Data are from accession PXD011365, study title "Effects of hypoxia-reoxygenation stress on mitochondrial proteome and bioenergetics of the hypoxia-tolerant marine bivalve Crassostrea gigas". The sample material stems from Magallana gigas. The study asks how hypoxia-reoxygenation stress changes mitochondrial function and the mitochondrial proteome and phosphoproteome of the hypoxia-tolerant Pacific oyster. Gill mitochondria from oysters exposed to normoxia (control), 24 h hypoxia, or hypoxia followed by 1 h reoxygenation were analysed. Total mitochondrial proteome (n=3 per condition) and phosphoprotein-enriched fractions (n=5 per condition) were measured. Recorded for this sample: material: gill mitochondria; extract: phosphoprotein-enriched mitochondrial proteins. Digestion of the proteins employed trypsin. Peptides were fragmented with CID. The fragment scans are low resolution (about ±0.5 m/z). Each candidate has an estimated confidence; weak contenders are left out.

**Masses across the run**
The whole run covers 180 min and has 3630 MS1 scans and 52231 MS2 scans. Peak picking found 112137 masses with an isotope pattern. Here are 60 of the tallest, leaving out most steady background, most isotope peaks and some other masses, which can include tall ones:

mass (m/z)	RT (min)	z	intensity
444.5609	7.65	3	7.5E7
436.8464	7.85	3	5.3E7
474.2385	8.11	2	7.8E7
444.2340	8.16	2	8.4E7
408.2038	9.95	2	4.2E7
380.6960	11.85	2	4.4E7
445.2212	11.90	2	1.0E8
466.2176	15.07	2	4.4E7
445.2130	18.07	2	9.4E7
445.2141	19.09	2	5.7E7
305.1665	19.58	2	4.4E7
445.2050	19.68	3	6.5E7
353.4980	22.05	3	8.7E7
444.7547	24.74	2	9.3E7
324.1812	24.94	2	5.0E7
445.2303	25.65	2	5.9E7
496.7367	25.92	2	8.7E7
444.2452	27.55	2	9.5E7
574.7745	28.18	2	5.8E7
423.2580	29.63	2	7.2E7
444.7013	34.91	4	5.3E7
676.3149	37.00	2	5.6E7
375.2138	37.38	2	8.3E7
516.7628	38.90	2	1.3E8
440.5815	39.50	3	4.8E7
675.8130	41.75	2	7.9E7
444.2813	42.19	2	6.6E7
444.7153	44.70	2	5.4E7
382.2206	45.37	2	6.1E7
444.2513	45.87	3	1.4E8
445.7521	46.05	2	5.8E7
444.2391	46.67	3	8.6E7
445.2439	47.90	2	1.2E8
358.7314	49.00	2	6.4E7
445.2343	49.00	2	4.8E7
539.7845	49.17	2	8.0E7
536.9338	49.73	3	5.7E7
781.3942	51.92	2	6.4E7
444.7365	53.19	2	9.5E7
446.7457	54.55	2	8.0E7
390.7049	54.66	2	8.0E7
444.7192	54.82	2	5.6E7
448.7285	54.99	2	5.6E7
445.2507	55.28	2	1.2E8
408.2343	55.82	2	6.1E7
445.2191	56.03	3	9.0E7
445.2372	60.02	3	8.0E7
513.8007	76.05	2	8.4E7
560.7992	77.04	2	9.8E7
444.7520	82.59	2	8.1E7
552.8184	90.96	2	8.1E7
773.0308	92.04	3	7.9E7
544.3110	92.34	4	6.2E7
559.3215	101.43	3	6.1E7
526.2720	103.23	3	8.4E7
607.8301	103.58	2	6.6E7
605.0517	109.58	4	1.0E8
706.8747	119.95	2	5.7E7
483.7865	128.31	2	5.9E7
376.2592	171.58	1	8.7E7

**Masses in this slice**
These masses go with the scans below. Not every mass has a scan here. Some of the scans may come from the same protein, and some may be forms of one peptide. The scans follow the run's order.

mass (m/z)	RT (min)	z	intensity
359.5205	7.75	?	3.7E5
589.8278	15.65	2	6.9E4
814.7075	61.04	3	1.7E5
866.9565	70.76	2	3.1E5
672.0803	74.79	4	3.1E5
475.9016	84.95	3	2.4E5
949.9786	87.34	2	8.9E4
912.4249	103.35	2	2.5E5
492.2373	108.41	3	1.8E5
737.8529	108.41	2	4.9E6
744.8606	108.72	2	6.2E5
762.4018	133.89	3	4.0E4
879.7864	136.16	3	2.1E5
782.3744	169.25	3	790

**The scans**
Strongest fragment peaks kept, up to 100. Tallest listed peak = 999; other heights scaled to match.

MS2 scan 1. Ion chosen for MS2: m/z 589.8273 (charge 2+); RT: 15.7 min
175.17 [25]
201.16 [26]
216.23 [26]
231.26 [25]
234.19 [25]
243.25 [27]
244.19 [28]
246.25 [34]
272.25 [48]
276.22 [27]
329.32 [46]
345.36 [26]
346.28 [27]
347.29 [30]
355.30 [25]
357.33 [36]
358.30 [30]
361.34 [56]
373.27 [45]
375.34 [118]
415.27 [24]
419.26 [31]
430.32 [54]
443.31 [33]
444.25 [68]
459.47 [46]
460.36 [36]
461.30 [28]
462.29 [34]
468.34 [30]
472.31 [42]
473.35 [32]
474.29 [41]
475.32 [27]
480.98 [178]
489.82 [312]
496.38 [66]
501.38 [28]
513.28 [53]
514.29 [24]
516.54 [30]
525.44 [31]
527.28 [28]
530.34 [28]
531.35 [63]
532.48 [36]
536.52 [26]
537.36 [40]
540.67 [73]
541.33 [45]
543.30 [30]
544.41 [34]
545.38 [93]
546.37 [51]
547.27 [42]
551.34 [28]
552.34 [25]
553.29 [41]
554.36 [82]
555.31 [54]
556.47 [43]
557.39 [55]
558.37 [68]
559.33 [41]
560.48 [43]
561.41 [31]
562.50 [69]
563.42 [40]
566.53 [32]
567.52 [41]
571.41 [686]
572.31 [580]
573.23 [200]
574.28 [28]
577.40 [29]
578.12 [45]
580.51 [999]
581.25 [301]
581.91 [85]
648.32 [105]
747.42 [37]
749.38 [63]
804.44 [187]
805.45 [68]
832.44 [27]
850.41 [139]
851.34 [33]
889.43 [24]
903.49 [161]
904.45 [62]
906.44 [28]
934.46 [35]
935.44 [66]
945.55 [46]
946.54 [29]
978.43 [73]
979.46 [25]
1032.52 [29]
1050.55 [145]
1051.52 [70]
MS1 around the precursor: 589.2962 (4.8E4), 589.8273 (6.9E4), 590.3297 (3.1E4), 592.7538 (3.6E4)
Suggested sequence: KFVGGSQQISK
Match confidence: 99%
Competing matches: n/a
Fragment ions: {"parent-H2O^2": 580.51, "y8": 804.44, "y9": 903.49, "y10": 1050.55, "b3": 375.34, "y10+i": 1051.52, "y8+i": 805.45, "b6-H2O": 558.37, "y9+i": 904.45, "b9": 945.55, "b5-NH3": 472.31, "y7": 747.42, "b3-H2O": 357.33, "b9+i": 946.54, "b2": 276.22, "b8": 832.44, "y2": 234.19, "b4-NH3": 415.27}

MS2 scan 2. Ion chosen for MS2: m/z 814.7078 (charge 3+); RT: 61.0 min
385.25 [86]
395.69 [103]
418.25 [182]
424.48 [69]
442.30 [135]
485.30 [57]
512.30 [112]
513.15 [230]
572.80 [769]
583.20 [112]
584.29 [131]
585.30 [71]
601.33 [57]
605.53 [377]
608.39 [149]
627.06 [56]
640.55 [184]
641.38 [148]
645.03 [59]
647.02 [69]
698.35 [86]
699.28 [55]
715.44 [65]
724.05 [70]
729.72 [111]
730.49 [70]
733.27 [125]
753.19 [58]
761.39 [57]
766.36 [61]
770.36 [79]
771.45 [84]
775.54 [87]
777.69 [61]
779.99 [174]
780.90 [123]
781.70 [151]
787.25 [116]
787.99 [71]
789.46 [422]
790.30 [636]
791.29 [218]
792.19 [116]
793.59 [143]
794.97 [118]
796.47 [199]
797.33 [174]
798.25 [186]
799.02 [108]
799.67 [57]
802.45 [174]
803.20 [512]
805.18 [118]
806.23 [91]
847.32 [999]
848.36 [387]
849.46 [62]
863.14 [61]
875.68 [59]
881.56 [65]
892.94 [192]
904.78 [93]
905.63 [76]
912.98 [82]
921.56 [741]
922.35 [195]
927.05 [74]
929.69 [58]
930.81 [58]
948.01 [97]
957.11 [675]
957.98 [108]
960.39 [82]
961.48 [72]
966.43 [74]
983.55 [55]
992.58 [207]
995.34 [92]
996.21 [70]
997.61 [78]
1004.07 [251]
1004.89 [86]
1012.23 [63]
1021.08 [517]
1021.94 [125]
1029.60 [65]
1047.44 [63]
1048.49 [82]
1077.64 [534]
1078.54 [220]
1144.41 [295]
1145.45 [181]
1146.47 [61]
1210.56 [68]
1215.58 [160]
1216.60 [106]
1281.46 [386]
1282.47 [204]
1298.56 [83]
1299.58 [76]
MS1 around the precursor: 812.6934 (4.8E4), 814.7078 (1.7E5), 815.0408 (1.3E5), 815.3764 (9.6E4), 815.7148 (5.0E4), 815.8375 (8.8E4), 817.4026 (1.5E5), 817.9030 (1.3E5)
Suggested sequence: QC[Carbamidomethyl]LGAAGPNDKDAPSIGPC[Carbamidomethyl]DGSVR
Match confidence: 99%
Competing matches: n/a
Fragment ions: {"y8": 847.32, "y11^2": 572.80, "y18^2": 921.56, "y19^2": 957.11, "y7": 790.30, "y22^2": 1077.64, "y21^2": 1021.08, "b16-H2O^2": 789.46, "y8+i": 848.36, "b12-H2O^2": 605.53, "y11": 1144.41, "b20-H2O^2": 1004.07, "b5-NH3": 513.15, "y7+i": 791.29, "y20^2": 992.58, "y17^2": 892.94, "b16^2": 798.25, "y4": 418.25, "y11+i": 1145.45, "y12": 1215.58, "y12^2": 608.39, "b6-NH3": 584.29, "y15^2": 787.25, "b6-H2O": 583.20, "y14^2": 729.72, "y12+i": 1216.60, "y7^2": 395.69, "b14^2": 698.35, "b13": 1298.56, "y9": 960.39, "b13+i": 1299.58, "b10-H2O": 966.43, "y10": 1047.44, "b6": 601.33}

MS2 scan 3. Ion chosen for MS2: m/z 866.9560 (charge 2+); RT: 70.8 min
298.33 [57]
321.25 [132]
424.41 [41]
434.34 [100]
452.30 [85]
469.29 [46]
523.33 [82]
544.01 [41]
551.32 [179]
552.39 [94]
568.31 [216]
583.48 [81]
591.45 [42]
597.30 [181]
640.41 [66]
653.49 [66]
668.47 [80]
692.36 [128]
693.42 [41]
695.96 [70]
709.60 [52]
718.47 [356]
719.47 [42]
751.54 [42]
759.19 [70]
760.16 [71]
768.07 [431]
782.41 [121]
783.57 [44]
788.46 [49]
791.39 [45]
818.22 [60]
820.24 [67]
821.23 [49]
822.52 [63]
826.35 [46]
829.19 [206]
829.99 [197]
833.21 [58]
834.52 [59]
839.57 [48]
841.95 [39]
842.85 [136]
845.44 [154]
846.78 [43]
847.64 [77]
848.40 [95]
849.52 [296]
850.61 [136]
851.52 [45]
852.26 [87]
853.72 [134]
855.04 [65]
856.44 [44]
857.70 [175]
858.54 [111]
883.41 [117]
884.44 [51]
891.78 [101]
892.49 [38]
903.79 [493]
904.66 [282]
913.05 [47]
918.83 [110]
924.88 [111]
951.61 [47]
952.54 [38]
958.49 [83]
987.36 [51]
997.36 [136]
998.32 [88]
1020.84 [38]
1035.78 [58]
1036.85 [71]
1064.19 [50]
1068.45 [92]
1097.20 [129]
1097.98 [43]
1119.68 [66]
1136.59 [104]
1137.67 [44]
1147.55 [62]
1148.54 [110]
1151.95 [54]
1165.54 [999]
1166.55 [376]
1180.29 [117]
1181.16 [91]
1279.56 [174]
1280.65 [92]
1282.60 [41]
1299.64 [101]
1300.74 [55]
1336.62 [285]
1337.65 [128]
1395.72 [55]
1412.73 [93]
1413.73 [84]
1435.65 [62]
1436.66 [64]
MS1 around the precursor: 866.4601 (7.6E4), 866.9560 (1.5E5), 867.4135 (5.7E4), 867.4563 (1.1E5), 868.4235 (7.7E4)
Suggested sequence: VVVVGNPANTNAYIC[Propionamide]K
Match confidence: 75%
Competing matches: n/a
Fragment ions: {"y10": 1165.54, "y14^2": 768.07, "y10+i": 1166.55, "y13^2": 718.47, "y12": 1336.62, "b6": 568.31, "y4": 597.30, "b6-NH3": 551.32, "y11": 1279.56, "y8": 997.36, "y2": 321.25, "y12+i": 1337.65, "y6": 782.41, "y7": 883.41, "y10-NH3": 1148.54, "b12": 1136.59, "b13": 1299.64, "y3": 434.34, "b14": 1412.73, "y11+i": 1280.65, "y9": 1068.45, "y8+i": 998.32, "b14+i": 1413.73, "y10^2": 583.48, "y5": 668.47, "y11^2": 640.41, "y13+i": 1436.66, "y10-H2O": 1147.55, "y13": 1435.65, "b3": 298.33, "b13+i": 1300.74, "b14-NH3": 1395.72, "y7+i": 884.44, "b10": 951.61, "b12+i": 1137.67, "y6+i": 783.57, "b13-NH3": 1282.60}

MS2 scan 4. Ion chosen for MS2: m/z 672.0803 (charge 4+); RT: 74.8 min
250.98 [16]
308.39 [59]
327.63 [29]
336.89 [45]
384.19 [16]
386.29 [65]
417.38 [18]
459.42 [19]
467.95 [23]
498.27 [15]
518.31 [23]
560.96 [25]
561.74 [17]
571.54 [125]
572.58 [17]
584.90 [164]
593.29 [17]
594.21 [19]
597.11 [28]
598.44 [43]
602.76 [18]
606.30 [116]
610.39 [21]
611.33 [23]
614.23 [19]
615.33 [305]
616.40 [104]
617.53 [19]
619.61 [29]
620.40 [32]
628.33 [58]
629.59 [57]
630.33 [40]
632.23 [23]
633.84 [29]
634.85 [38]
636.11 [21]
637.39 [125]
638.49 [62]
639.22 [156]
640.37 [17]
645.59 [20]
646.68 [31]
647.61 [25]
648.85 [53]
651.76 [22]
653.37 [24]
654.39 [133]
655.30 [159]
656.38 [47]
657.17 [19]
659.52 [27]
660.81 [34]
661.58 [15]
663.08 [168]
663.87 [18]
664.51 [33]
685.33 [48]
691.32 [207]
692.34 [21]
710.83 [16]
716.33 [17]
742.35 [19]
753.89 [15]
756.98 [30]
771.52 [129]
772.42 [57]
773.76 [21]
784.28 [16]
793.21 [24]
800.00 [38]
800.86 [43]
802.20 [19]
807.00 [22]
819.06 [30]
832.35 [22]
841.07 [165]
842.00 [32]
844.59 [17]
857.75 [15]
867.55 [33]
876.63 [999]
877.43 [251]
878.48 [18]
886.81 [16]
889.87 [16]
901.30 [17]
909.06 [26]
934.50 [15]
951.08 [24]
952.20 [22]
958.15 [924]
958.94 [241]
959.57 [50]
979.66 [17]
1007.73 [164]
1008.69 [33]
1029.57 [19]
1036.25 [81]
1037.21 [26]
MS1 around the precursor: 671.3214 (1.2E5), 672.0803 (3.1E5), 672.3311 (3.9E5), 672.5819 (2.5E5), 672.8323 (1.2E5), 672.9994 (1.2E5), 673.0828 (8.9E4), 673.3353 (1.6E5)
Suggested sequence: TLTEHNSHVGYVDLGGAYVGPTQNR
Match confidence: 99%
Competing matches: n/a
Fragment ions: {"b17^2": 876.63, "b18^2": 958.15, "y5": 615.33, "b20^3": 691.32, "b16^2": 841.07, "b17^3": 584.90, "b19^2": 1007.73, "y6-NH3": 655.30, "b18^3": 639.22, "y6-H2O": 654.39, "y7": 771.52, "y5+i": 616.40, "b20^2": 1036.25, "y7+i": 772.42, "y6-NH3+i": 656.38, "y4": 518.31}

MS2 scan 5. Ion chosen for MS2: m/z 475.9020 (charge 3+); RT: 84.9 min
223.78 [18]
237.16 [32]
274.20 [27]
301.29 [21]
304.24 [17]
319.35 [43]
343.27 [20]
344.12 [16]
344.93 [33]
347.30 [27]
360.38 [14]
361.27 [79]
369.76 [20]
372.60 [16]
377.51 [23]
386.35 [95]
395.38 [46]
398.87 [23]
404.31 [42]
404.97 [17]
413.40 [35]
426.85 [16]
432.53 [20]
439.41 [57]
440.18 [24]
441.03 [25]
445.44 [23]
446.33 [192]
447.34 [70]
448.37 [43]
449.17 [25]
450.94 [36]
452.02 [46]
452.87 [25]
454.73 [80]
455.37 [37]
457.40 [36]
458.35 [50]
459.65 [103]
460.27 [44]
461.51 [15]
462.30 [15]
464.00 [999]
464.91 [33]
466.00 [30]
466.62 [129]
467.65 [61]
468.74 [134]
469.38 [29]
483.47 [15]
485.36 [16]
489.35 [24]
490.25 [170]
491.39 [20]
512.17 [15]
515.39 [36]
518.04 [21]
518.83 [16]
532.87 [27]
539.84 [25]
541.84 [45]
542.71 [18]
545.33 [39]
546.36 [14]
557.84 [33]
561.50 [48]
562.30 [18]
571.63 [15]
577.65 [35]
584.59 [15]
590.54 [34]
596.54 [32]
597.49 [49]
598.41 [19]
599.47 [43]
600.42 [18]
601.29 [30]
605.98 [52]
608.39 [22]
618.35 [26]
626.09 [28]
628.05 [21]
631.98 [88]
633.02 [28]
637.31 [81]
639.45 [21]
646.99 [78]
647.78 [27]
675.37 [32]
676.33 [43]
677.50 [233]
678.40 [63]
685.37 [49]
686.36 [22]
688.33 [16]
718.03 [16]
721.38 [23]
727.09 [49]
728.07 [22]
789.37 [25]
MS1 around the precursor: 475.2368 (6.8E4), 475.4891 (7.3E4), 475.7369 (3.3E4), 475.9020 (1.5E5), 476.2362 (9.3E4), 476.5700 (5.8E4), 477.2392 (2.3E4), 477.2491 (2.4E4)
Suggested sequence: ARPFESTFWER
Match confidence: 99%
Competing matches: n/a
Fragment ions: {"y10-H2O^3": 446.33, "y3": 490.25, "b8^2 or y7-H2O^2": 468.74, "b8-H2O^2": 459.65, "b7-H2O^2": 386.35, "y4": 637.31, "b5": 601.29, "b7": 789.37, "y3+i": 491.39}

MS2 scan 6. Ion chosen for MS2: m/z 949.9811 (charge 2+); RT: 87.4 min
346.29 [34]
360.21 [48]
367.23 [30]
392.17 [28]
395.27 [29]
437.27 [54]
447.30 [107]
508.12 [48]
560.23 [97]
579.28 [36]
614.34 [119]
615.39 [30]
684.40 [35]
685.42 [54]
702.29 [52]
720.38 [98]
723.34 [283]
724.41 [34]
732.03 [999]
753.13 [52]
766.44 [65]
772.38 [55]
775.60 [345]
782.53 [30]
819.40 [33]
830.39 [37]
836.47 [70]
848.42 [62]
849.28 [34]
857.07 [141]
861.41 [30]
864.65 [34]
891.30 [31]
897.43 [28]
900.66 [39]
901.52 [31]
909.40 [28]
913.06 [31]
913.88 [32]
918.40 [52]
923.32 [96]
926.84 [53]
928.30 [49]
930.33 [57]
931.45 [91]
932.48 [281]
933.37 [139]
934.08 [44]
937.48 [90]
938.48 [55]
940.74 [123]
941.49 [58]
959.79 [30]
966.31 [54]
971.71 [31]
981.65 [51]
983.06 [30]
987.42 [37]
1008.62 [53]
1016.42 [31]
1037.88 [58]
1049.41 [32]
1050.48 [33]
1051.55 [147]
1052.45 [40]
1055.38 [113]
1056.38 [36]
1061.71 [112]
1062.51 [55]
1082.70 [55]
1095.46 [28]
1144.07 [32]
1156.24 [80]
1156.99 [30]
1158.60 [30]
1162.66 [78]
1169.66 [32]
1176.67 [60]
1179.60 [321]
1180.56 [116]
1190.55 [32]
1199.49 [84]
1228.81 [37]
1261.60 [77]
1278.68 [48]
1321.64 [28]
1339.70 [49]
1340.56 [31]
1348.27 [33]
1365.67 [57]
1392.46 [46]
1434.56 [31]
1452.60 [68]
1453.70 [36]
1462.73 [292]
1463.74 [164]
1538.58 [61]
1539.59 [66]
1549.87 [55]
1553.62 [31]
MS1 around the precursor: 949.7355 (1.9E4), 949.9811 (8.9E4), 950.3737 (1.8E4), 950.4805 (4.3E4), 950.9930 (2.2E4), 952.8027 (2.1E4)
Suggested sequence: GEYSPSVQNTLYLTAQK
Match confidence: 99%
Competing matches: n/a
Fragment ions: {"y13^2": 732.03, "y14^2": 775.60, "y10": 1179.60, "y13": 1462.73, "y6": 723.34, "y13+i": 1463.74, "y9": 1051.55, "y15^2": 857.07, "parent-H2O^2": 940.74, "y10+i": 1180.56, "y4": 447.30, "b7": 720.38, "y5": 560.23, "y8": 937.48, "y10-NH3": 1162.66, "y11-NH3": 1261.60, "y7": 836.47, "b13": 1452.60, "b8": 848.42, "y12": 1365.67, "y8+i": 938.48, "y14": 1549.87, "b4": 437.27, "b7-H2O": 702.29, "b12": 1339.70, "y11": 1278.68, "y9+i": 1052.45, "b8-H2O": 830.39, "b13+i": 1453.70, "y6+i": 724.41, "b8+i": 849.28, "y3": 346.29, "y7-NH3": 819.40, "b14": 1553.62, "b13-H2O": 1434.56, "b12+i": 1340.56, "b12-H2O": 1321.64}

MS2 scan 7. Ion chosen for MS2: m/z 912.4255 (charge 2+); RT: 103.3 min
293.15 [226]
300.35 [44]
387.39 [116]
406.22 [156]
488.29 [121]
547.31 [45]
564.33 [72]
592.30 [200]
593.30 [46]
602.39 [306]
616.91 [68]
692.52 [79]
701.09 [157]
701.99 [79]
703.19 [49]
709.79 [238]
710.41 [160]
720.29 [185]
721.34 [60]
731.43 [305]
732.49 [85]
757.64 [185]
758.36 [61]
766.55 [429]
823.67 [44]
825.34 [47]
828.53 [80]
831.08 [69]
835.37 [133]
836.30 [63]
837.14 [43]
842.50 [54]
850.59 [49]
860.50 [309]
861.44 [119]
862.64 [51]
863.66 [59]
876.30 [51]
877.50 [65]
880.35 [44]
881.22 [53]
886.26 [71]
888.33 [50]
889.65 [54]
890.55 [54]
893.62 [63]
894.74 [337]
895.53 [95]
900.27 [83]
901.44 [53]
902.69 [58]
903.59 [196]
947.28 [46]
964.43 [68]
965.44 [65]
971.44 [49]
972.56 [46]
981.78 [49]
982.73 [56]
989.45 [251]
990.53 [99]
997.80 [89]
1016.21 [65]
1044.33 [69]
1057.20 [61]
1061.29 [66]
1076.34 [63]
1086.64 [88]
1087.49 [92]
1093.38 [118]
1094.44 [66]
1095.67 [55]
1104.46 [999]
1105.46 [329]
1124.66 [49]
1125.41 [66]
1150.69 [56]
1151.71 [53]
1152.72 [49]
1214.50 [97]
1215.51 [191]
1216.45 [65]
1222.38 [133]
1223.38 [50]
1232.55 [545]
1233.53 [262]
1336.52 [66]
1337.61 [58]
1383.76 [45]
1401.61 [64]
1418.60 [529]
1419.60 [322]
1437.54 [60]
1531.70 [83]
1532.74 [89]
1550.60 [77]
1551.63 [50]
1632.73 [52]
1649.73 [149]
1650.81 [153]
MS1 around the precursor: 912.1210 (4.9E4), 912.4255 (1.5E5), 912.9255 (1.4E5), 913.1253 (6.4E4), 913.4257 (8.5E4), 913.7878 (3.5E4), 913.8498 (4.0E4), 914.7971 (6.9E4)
Suggested sequence: YEIWQDEEENTLVR
Match confidence: 99%
Competing matches: n/a
Fragment ions: {"y9": 1104.46, "y10": 1232.55, "y11": 1418.60, "y12^2": 766.55, "y9+i": 1105.46, "y11+i": 1419.60, "y7": 860.50, "y5": 602.39, "y6": 731.43, "y10+i": 1233.53, "y8": 989.45, "y11^2": 709.79, "b2": 293.15, "b4": 592.30, "parent-H2O^2": 903.59, "y10-NH3": 1215.51, "b5": 720.29, "b3": 406.22, "b13+i": 1650.81, "b13": 1649.73, "b9": 1222.38, "b6": 835.37, "y4": 488.29, "y7+i": 861.44, "b8": 1093.38, "y3": 387.39, "y8+i": 990.53, "y10-H2O": 1214.50, "y9-NH3": 1087.49, "b12-H2O": 1532.74, "y6+i": 732.49, "y12": 1531.70, "b12": 1550.60, "a4": 564.33, "y13^2": 831.08, "y10^2": 616.91, "b7": 964.43, "b8+i": 1094.44, "b10": 1336.52, "y10-NH3+i": 1216.45, "y11-NH3": 1401.61, "b6+i": 836.30, "b8-NH3": 1076.34, "b5+i": 721.34, "b11": 1437.54, "b10+i": 1337.61, "y7-H2O": 842.50, "b13-NH3": 1632.73, "b9+i": 1223.38, "b12+i": 1551.63, "y8-H2O": 971.44, "b4+i": 593.30, "b7-NH3": 947.28}

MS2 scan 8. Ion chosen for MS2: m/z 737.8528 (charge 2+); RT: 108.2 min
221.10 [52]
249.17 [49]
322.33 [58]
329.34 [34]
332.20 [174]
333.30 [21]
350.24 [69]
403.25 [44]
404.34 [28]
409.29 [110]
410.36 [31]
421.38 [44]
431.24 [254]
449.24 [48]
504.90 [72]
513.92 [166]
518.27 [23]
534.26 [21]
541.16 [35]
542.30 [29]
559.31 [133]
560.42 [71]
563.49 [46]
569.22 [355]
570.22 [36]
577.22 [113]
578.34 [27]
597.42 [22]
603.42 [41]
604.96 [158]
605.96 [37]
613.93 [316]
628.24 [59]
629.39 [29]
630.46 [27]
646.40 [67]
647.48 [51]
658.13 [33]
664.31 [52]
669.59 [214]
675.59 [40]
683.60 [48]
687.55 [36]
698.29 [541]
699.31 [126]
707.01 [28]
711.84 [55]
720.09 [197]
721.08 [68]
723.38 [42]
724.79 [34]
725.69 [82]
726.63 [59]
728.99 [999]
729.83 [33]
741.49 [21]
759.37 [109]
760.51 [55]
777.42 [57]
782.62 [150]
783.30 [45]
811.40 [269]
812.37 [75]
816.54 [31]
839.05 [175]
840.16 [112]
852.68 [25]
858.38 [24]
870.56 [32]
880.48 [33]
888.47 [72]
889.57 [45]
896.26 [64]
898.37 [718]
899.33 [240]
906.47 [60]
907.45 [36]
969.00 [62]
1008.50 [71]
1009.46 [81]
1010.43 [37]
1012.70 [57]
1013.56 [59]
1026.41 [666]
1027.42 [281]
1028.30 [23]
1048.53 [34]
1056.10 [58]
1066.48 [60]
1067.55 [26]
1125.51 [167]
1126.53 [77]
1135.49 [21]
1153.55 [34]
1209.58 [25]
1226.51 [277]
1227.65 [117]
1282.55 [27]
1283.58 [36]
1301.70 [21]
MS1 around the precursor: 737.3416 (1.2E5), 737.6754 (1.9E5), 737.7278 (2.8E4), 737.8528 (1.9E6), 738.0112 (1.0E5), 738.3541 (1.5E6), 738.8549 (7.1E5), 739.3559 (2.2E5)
Suggested sequence: TFTVQSLEC[Carbamidomethyl]SFR
Match confidence: 99%
Competing matches: n/a
Fragment ions: {"parent-H2O^2": 728.99, "y7": 898.37, "y8": 1026.41, "y5": 698.29, "y4": 569.22, "y10^2": 613.93, "y8+i": 1027.42, "y10": 1226.51, "y6": 811.40, "b4-H2O": 431.24, "y7+i": 899.33, "b3-H2O": 332.20, "y9": 1125.51, "y8^2": 513.92, "y10-H2O^2": 604.96, "b5-H2O": 559.31, "y5+i": 699.31, "y10+i": 1227.65, "b5": 577.22, "y3": 409.29, "b7-H2O": 759.37, "y8-NH3": 1009.46, "y9+i": 1126.53, "y6+i": 812.37, "b8-H2O": 888.47, "y8-H2O": 1008.50, "b3": 350.24, "b9": 1066.48, "b8": 906.47, "b7": 777.42, "b7-H2O+i": 760.51, "b6": 664.31, "a2": 221.10, "b2": 249.17, "b4": 449.24, "b8-H2O+i": 889.57, "y8-NH3+i": 1010.43, "y4+i": 570.22, "b8+i": 907.45, "b11-NH3": 1283.58, "b9-H2O": 1048.53, "b10": 1153.55, "y3+i": 410.36, "b5+i": 578.34, "b11-H2O": 1282.55, "b9+i": 1067.55, "y10-NH3": 1209.58, "b10-H2O": 1135.49}

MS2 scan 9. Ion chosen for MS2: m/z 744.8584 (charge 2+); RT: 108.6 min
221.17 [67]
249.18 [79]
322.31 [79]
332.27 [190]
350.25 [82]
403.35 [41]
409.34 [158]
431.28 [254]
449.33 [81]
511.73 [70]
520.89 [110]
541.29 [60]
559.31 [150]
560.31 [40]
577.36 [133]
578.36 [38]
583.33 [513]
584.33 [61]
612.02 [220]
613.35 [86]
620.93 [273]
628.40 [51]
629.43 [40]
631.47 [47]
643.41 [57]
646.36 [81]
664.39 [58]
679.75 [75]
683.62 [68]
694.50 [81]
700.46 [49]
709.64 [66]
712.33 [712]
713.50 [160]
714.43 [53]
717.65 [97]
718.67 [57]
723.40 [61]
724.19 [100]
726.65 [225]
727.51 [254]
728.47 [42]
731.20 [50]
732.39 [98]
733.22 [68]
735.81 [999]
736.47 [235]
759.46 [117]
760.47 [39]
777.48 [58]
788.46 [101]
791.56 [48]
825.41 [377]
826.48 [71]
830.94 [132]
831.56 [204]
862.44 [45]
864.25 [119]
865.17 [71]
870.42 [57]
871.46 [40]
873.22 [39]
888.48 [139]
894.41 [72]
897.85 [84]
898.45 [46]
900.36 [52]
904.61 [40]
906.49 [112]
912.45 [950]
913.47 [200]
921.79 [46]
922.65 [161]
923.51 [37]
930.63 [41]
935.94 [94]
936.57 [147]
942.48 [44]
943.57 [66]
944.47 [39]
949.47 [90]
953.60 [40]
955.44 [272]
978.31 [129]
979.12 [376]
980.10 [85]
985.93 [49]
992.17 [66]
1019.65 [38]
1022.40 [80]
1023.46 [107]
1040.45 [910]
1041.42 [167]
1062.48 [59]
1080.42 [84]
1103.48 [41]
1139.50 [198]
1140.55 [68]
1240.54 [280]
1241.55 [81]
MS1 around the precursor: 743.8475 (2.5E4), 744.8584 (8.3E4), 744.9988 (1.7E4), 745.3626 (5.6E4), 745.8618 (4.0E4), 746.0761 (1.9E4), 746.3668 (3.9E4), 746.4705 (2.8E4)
Against scan 8, this peptide measures about 14.01 Da heavier. Shared peaks include scan 8's b2, b3, b4, b5, b6, b7, b8 and y3. Shifted by that mass: scan 8's b9 to 1080.42, y4 to 583.33, y5 to 712.33, y6 to 825.41, y7 to 912.45.
Suggested sequence: TFTVQSLEC[Propionamide]SFR
Match confidence: 90%
Competing matches: n/a
Fragment ions: {"parent-H2O^2": 735.81, "y7": 912.45, "y8": 1040.45, "y5": 712.33, "y4": 583.33, "y6": 825.41, "y10": 1240.54, "y10^2": 620.93, "b4-H2O": 431.28, "y7+i": 913.47, "y9": 1139.50, "b3-H2O": 332.27, "y8+i": 1041.42, "y5+i": 713.50, "y3": 409.34, "b5-H2O": 559.31, "b8-H2O": 888.48, "b5": 577.36, "b7-H2O": 759.46, "b8": 906.49, "y8^2": 520.89, "y8-NH3": 1023.46, "b9": 1080.42, "b3": 350.25, "b6-H2O": 646.36, "y10+i": 1241.55, "y11^2": 694.50, "b4": 449.33, "b2": 249.18, "y7-H2O": 894.41, "y6+i": 826.48, "y9+i": 1140.55, "a2": 221.17, "y4+i": 584.33, "b9-H2O": 1062.48, "b6": 664.39, "b7": 777.48, "b5+i": 578.36}

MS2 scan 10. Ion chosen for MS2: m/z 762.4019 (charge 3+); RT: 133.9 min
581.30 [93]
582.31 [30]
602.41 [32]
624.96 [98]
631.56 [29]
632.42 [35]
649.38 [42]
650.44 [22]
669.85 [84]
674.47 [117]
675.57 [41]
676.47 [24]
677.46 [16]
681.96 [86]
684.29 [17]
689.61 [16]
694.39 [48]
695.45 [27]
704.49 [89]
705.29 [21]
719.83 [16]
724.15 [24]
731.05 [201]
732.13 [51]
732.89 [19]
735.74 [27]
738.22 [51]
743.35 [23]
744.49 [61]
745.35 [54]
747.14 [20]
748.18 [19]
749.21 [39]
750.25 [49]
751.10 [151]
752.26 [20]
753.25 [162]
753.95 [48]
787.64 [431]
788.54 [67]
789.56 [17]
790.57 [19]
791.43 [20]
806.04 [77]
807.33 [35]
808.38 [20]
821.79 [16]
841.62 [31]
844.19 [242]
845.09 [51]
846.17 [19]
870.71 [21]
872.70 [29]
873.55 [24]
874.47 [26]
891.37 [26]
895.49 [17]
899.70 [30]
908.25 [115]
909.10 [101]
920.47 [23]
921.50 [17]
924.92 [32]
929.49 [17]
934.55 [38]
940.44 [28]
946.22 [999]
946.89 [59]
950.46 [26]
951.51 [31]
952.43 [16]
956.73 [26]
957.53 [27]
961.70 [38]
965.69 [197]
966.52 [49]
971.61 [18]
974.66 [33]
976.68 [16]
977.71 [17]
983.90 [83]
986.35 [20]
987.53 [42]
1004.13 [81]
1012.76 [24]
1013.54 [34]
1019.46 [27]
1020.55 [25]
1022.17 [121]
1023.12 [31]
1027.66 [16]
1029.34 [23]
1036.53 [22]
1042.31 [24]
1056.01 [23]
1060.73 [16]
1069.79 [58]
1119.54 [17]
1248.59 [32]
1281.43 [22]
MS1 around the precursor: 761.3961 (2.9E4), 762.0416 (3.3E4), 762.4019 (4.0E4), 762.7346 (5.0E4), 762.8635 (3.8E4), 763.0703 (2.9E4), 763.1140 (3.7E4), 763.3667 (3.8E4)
Suggested sequence: ELLNEILLVDDASEREELGK
Match confidence: 99%
Competing matches: n/a
Fragment ions: {"y14^2": 787.64, "y15^2": 844.19, "y13^2": 731.05, "y17^2": 965.69, "y18^2": 1022.17, "y12^2": 674.47, "y16^2": 908.25, "y11^2": 624.96, "b5-H2O": 581.30, "b13-H2O^2": 704.49, "y18^3": 681.96, "b12^2": 669.85, "y11": 1248.59}

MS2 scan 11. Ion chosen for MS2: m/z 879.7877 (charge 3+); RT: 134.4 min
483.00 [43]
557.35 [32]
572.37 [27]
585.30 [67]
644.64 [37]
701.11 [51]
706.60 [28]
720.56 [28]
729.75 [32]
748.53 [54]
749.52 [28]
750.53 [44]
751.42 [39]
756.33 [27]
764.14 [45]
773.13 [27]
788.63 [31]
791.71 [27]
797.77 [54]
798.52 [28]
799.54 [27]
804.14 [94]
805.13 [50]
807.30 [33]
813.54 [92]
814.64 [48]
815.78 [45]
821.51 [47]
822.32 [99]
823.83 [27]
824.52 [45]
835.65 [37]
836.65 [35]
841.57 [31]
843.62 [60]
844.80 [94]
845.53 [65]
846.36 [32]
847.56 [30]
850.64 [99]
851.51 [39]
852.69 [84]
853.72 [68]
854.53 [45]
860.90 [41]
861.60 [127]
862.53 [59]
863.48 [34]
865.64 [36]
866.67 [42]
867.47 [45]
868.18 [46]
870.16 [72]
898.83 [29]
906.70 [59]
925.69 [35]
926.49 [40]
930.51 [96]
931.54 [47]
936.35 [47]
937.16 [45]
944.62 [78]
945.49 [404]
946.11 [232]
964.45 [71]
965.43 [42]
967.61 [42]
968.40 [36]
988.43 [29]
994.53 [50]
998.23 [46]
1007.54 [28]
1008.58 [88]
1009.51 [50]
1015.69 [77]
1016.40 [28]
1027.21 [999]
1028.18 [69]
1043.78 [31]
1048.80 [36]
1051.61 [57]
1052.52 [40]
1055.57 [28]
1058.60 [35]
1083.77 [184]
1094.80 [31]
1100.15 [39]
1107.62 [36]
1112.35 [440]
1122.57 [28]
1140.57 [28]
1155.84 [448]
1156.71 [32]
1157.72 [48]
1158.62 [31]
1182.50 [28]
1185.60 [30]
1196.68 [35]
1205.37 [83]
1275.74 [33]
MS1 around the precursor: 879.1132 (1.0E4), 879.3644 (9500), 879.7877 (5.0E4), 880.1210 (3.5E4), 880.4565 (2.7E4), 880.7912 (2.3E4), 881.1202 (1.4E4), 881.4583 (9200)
Suggested sequence: unassigned

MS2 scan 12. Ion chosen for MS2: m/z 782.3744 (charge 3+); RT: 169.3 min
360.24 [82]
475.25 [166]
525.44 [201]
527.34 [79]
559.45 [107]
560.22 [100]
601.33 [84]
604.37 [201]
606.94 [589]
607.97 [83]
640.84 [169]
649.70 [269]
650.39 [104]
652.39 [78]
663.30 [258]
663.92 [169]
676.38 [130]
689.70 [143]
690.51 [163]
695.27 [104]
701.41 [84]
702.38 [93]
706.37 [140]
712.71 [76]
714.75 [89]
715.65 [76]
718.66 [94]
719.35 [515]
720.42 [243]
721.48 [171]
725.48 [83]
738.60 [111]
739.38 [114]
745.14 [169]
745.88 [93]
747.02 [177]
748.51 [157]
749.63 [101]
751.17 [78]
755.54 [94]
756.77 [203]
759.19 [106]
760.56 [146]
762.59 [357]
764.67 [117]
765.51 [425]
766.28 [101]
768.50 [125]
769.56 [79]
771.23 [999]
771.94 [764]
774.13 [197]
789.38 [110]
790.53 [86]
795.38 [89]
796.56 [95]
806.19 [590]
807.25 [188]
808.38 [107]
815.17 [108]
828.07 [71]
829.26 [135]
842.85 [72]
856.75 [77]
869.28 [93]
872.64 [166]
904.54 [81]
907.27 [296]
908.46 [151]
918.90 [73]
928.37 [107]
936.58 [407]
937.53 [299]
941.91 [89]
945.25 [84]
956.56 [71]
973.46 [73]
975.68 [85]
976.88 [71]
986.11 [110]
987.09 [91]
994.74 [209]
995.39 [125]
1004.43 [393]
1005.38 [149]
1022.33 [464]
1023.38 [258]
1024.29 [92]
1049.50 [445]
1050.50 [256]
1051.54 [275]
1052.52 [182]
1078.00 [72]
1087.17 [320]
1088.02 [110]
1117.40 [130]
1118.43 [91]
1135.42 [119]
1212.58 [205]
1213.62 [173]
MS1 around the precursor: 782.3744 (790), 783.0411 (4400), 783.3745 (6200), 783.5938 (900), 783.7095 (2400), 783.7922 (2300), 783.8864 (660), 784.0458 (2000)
Suggested sequence: no reliable match

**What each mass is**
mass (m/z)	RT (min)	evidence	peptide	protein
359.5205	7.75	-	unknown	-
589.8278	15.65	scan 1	KFVGGSQQISK	maoA
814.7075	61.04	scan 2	QC[Carbamidomethyl]LGAAGPNDKDAPSIGPC[Carbamidomethyl]DGSVR	Polypeptide N-acetylgalactosaminyltransferase (A0A8W8MGG8)
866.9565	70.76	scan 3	VVVVGNPANTNAYIC[Propionamide]K (uncertain)	Malate dehydrogenase (K1PU26), if the peptide is right
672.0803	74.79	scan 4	TLTEHNSHVGYVDLGGAYVGPTQNR	maoA
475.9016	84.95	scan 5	ARPFESTFWER	maoA
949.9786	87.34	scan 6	GEYSPSVQNTLYLTAQK	Uricase (K1PK79)
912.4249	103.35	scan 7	YEIWQDEEENTLVR	maoA
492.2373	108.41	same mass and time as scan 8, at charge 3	TFTVQSLEC[Carbamidomethyl]SFR	Translocon-associated protein subunit alpha (A0A8W8JT40)
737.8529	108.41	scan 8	TFTVQSLEC[Carbamidomethyl]SFR	Translocon-associated protein subunit alpha (A0A8W8JT40)
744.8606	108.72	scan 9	TFTVQSLEC[Propionamide]SFR	Translocon-associated protein subunit alpha (A0A8W8JT40)
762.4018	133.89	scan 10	ELLNEILLVDDASEREELGK	Polypeptide N-acetylgalactosaminyltransferase (A0A8W8MGG8)
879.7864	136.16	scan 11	unknown	-
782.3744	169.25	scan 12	unknown	-

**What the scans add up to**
- Scans 1, 4, 5 and 7: 4 peptides of Amine oxidase (maoA, Q70PK2, Magallana gigas). These scans cover residues 47-71, 213-223 and 465-489 of its 521 residues.
- Scans 2 and 10: 2 peptides of Polypeptide N-acetylgalactosaminyltransferase (A0A8W8MGG8, Magallana gigas). These scans cover residues 167-186 and 585-608 of its 618 residues.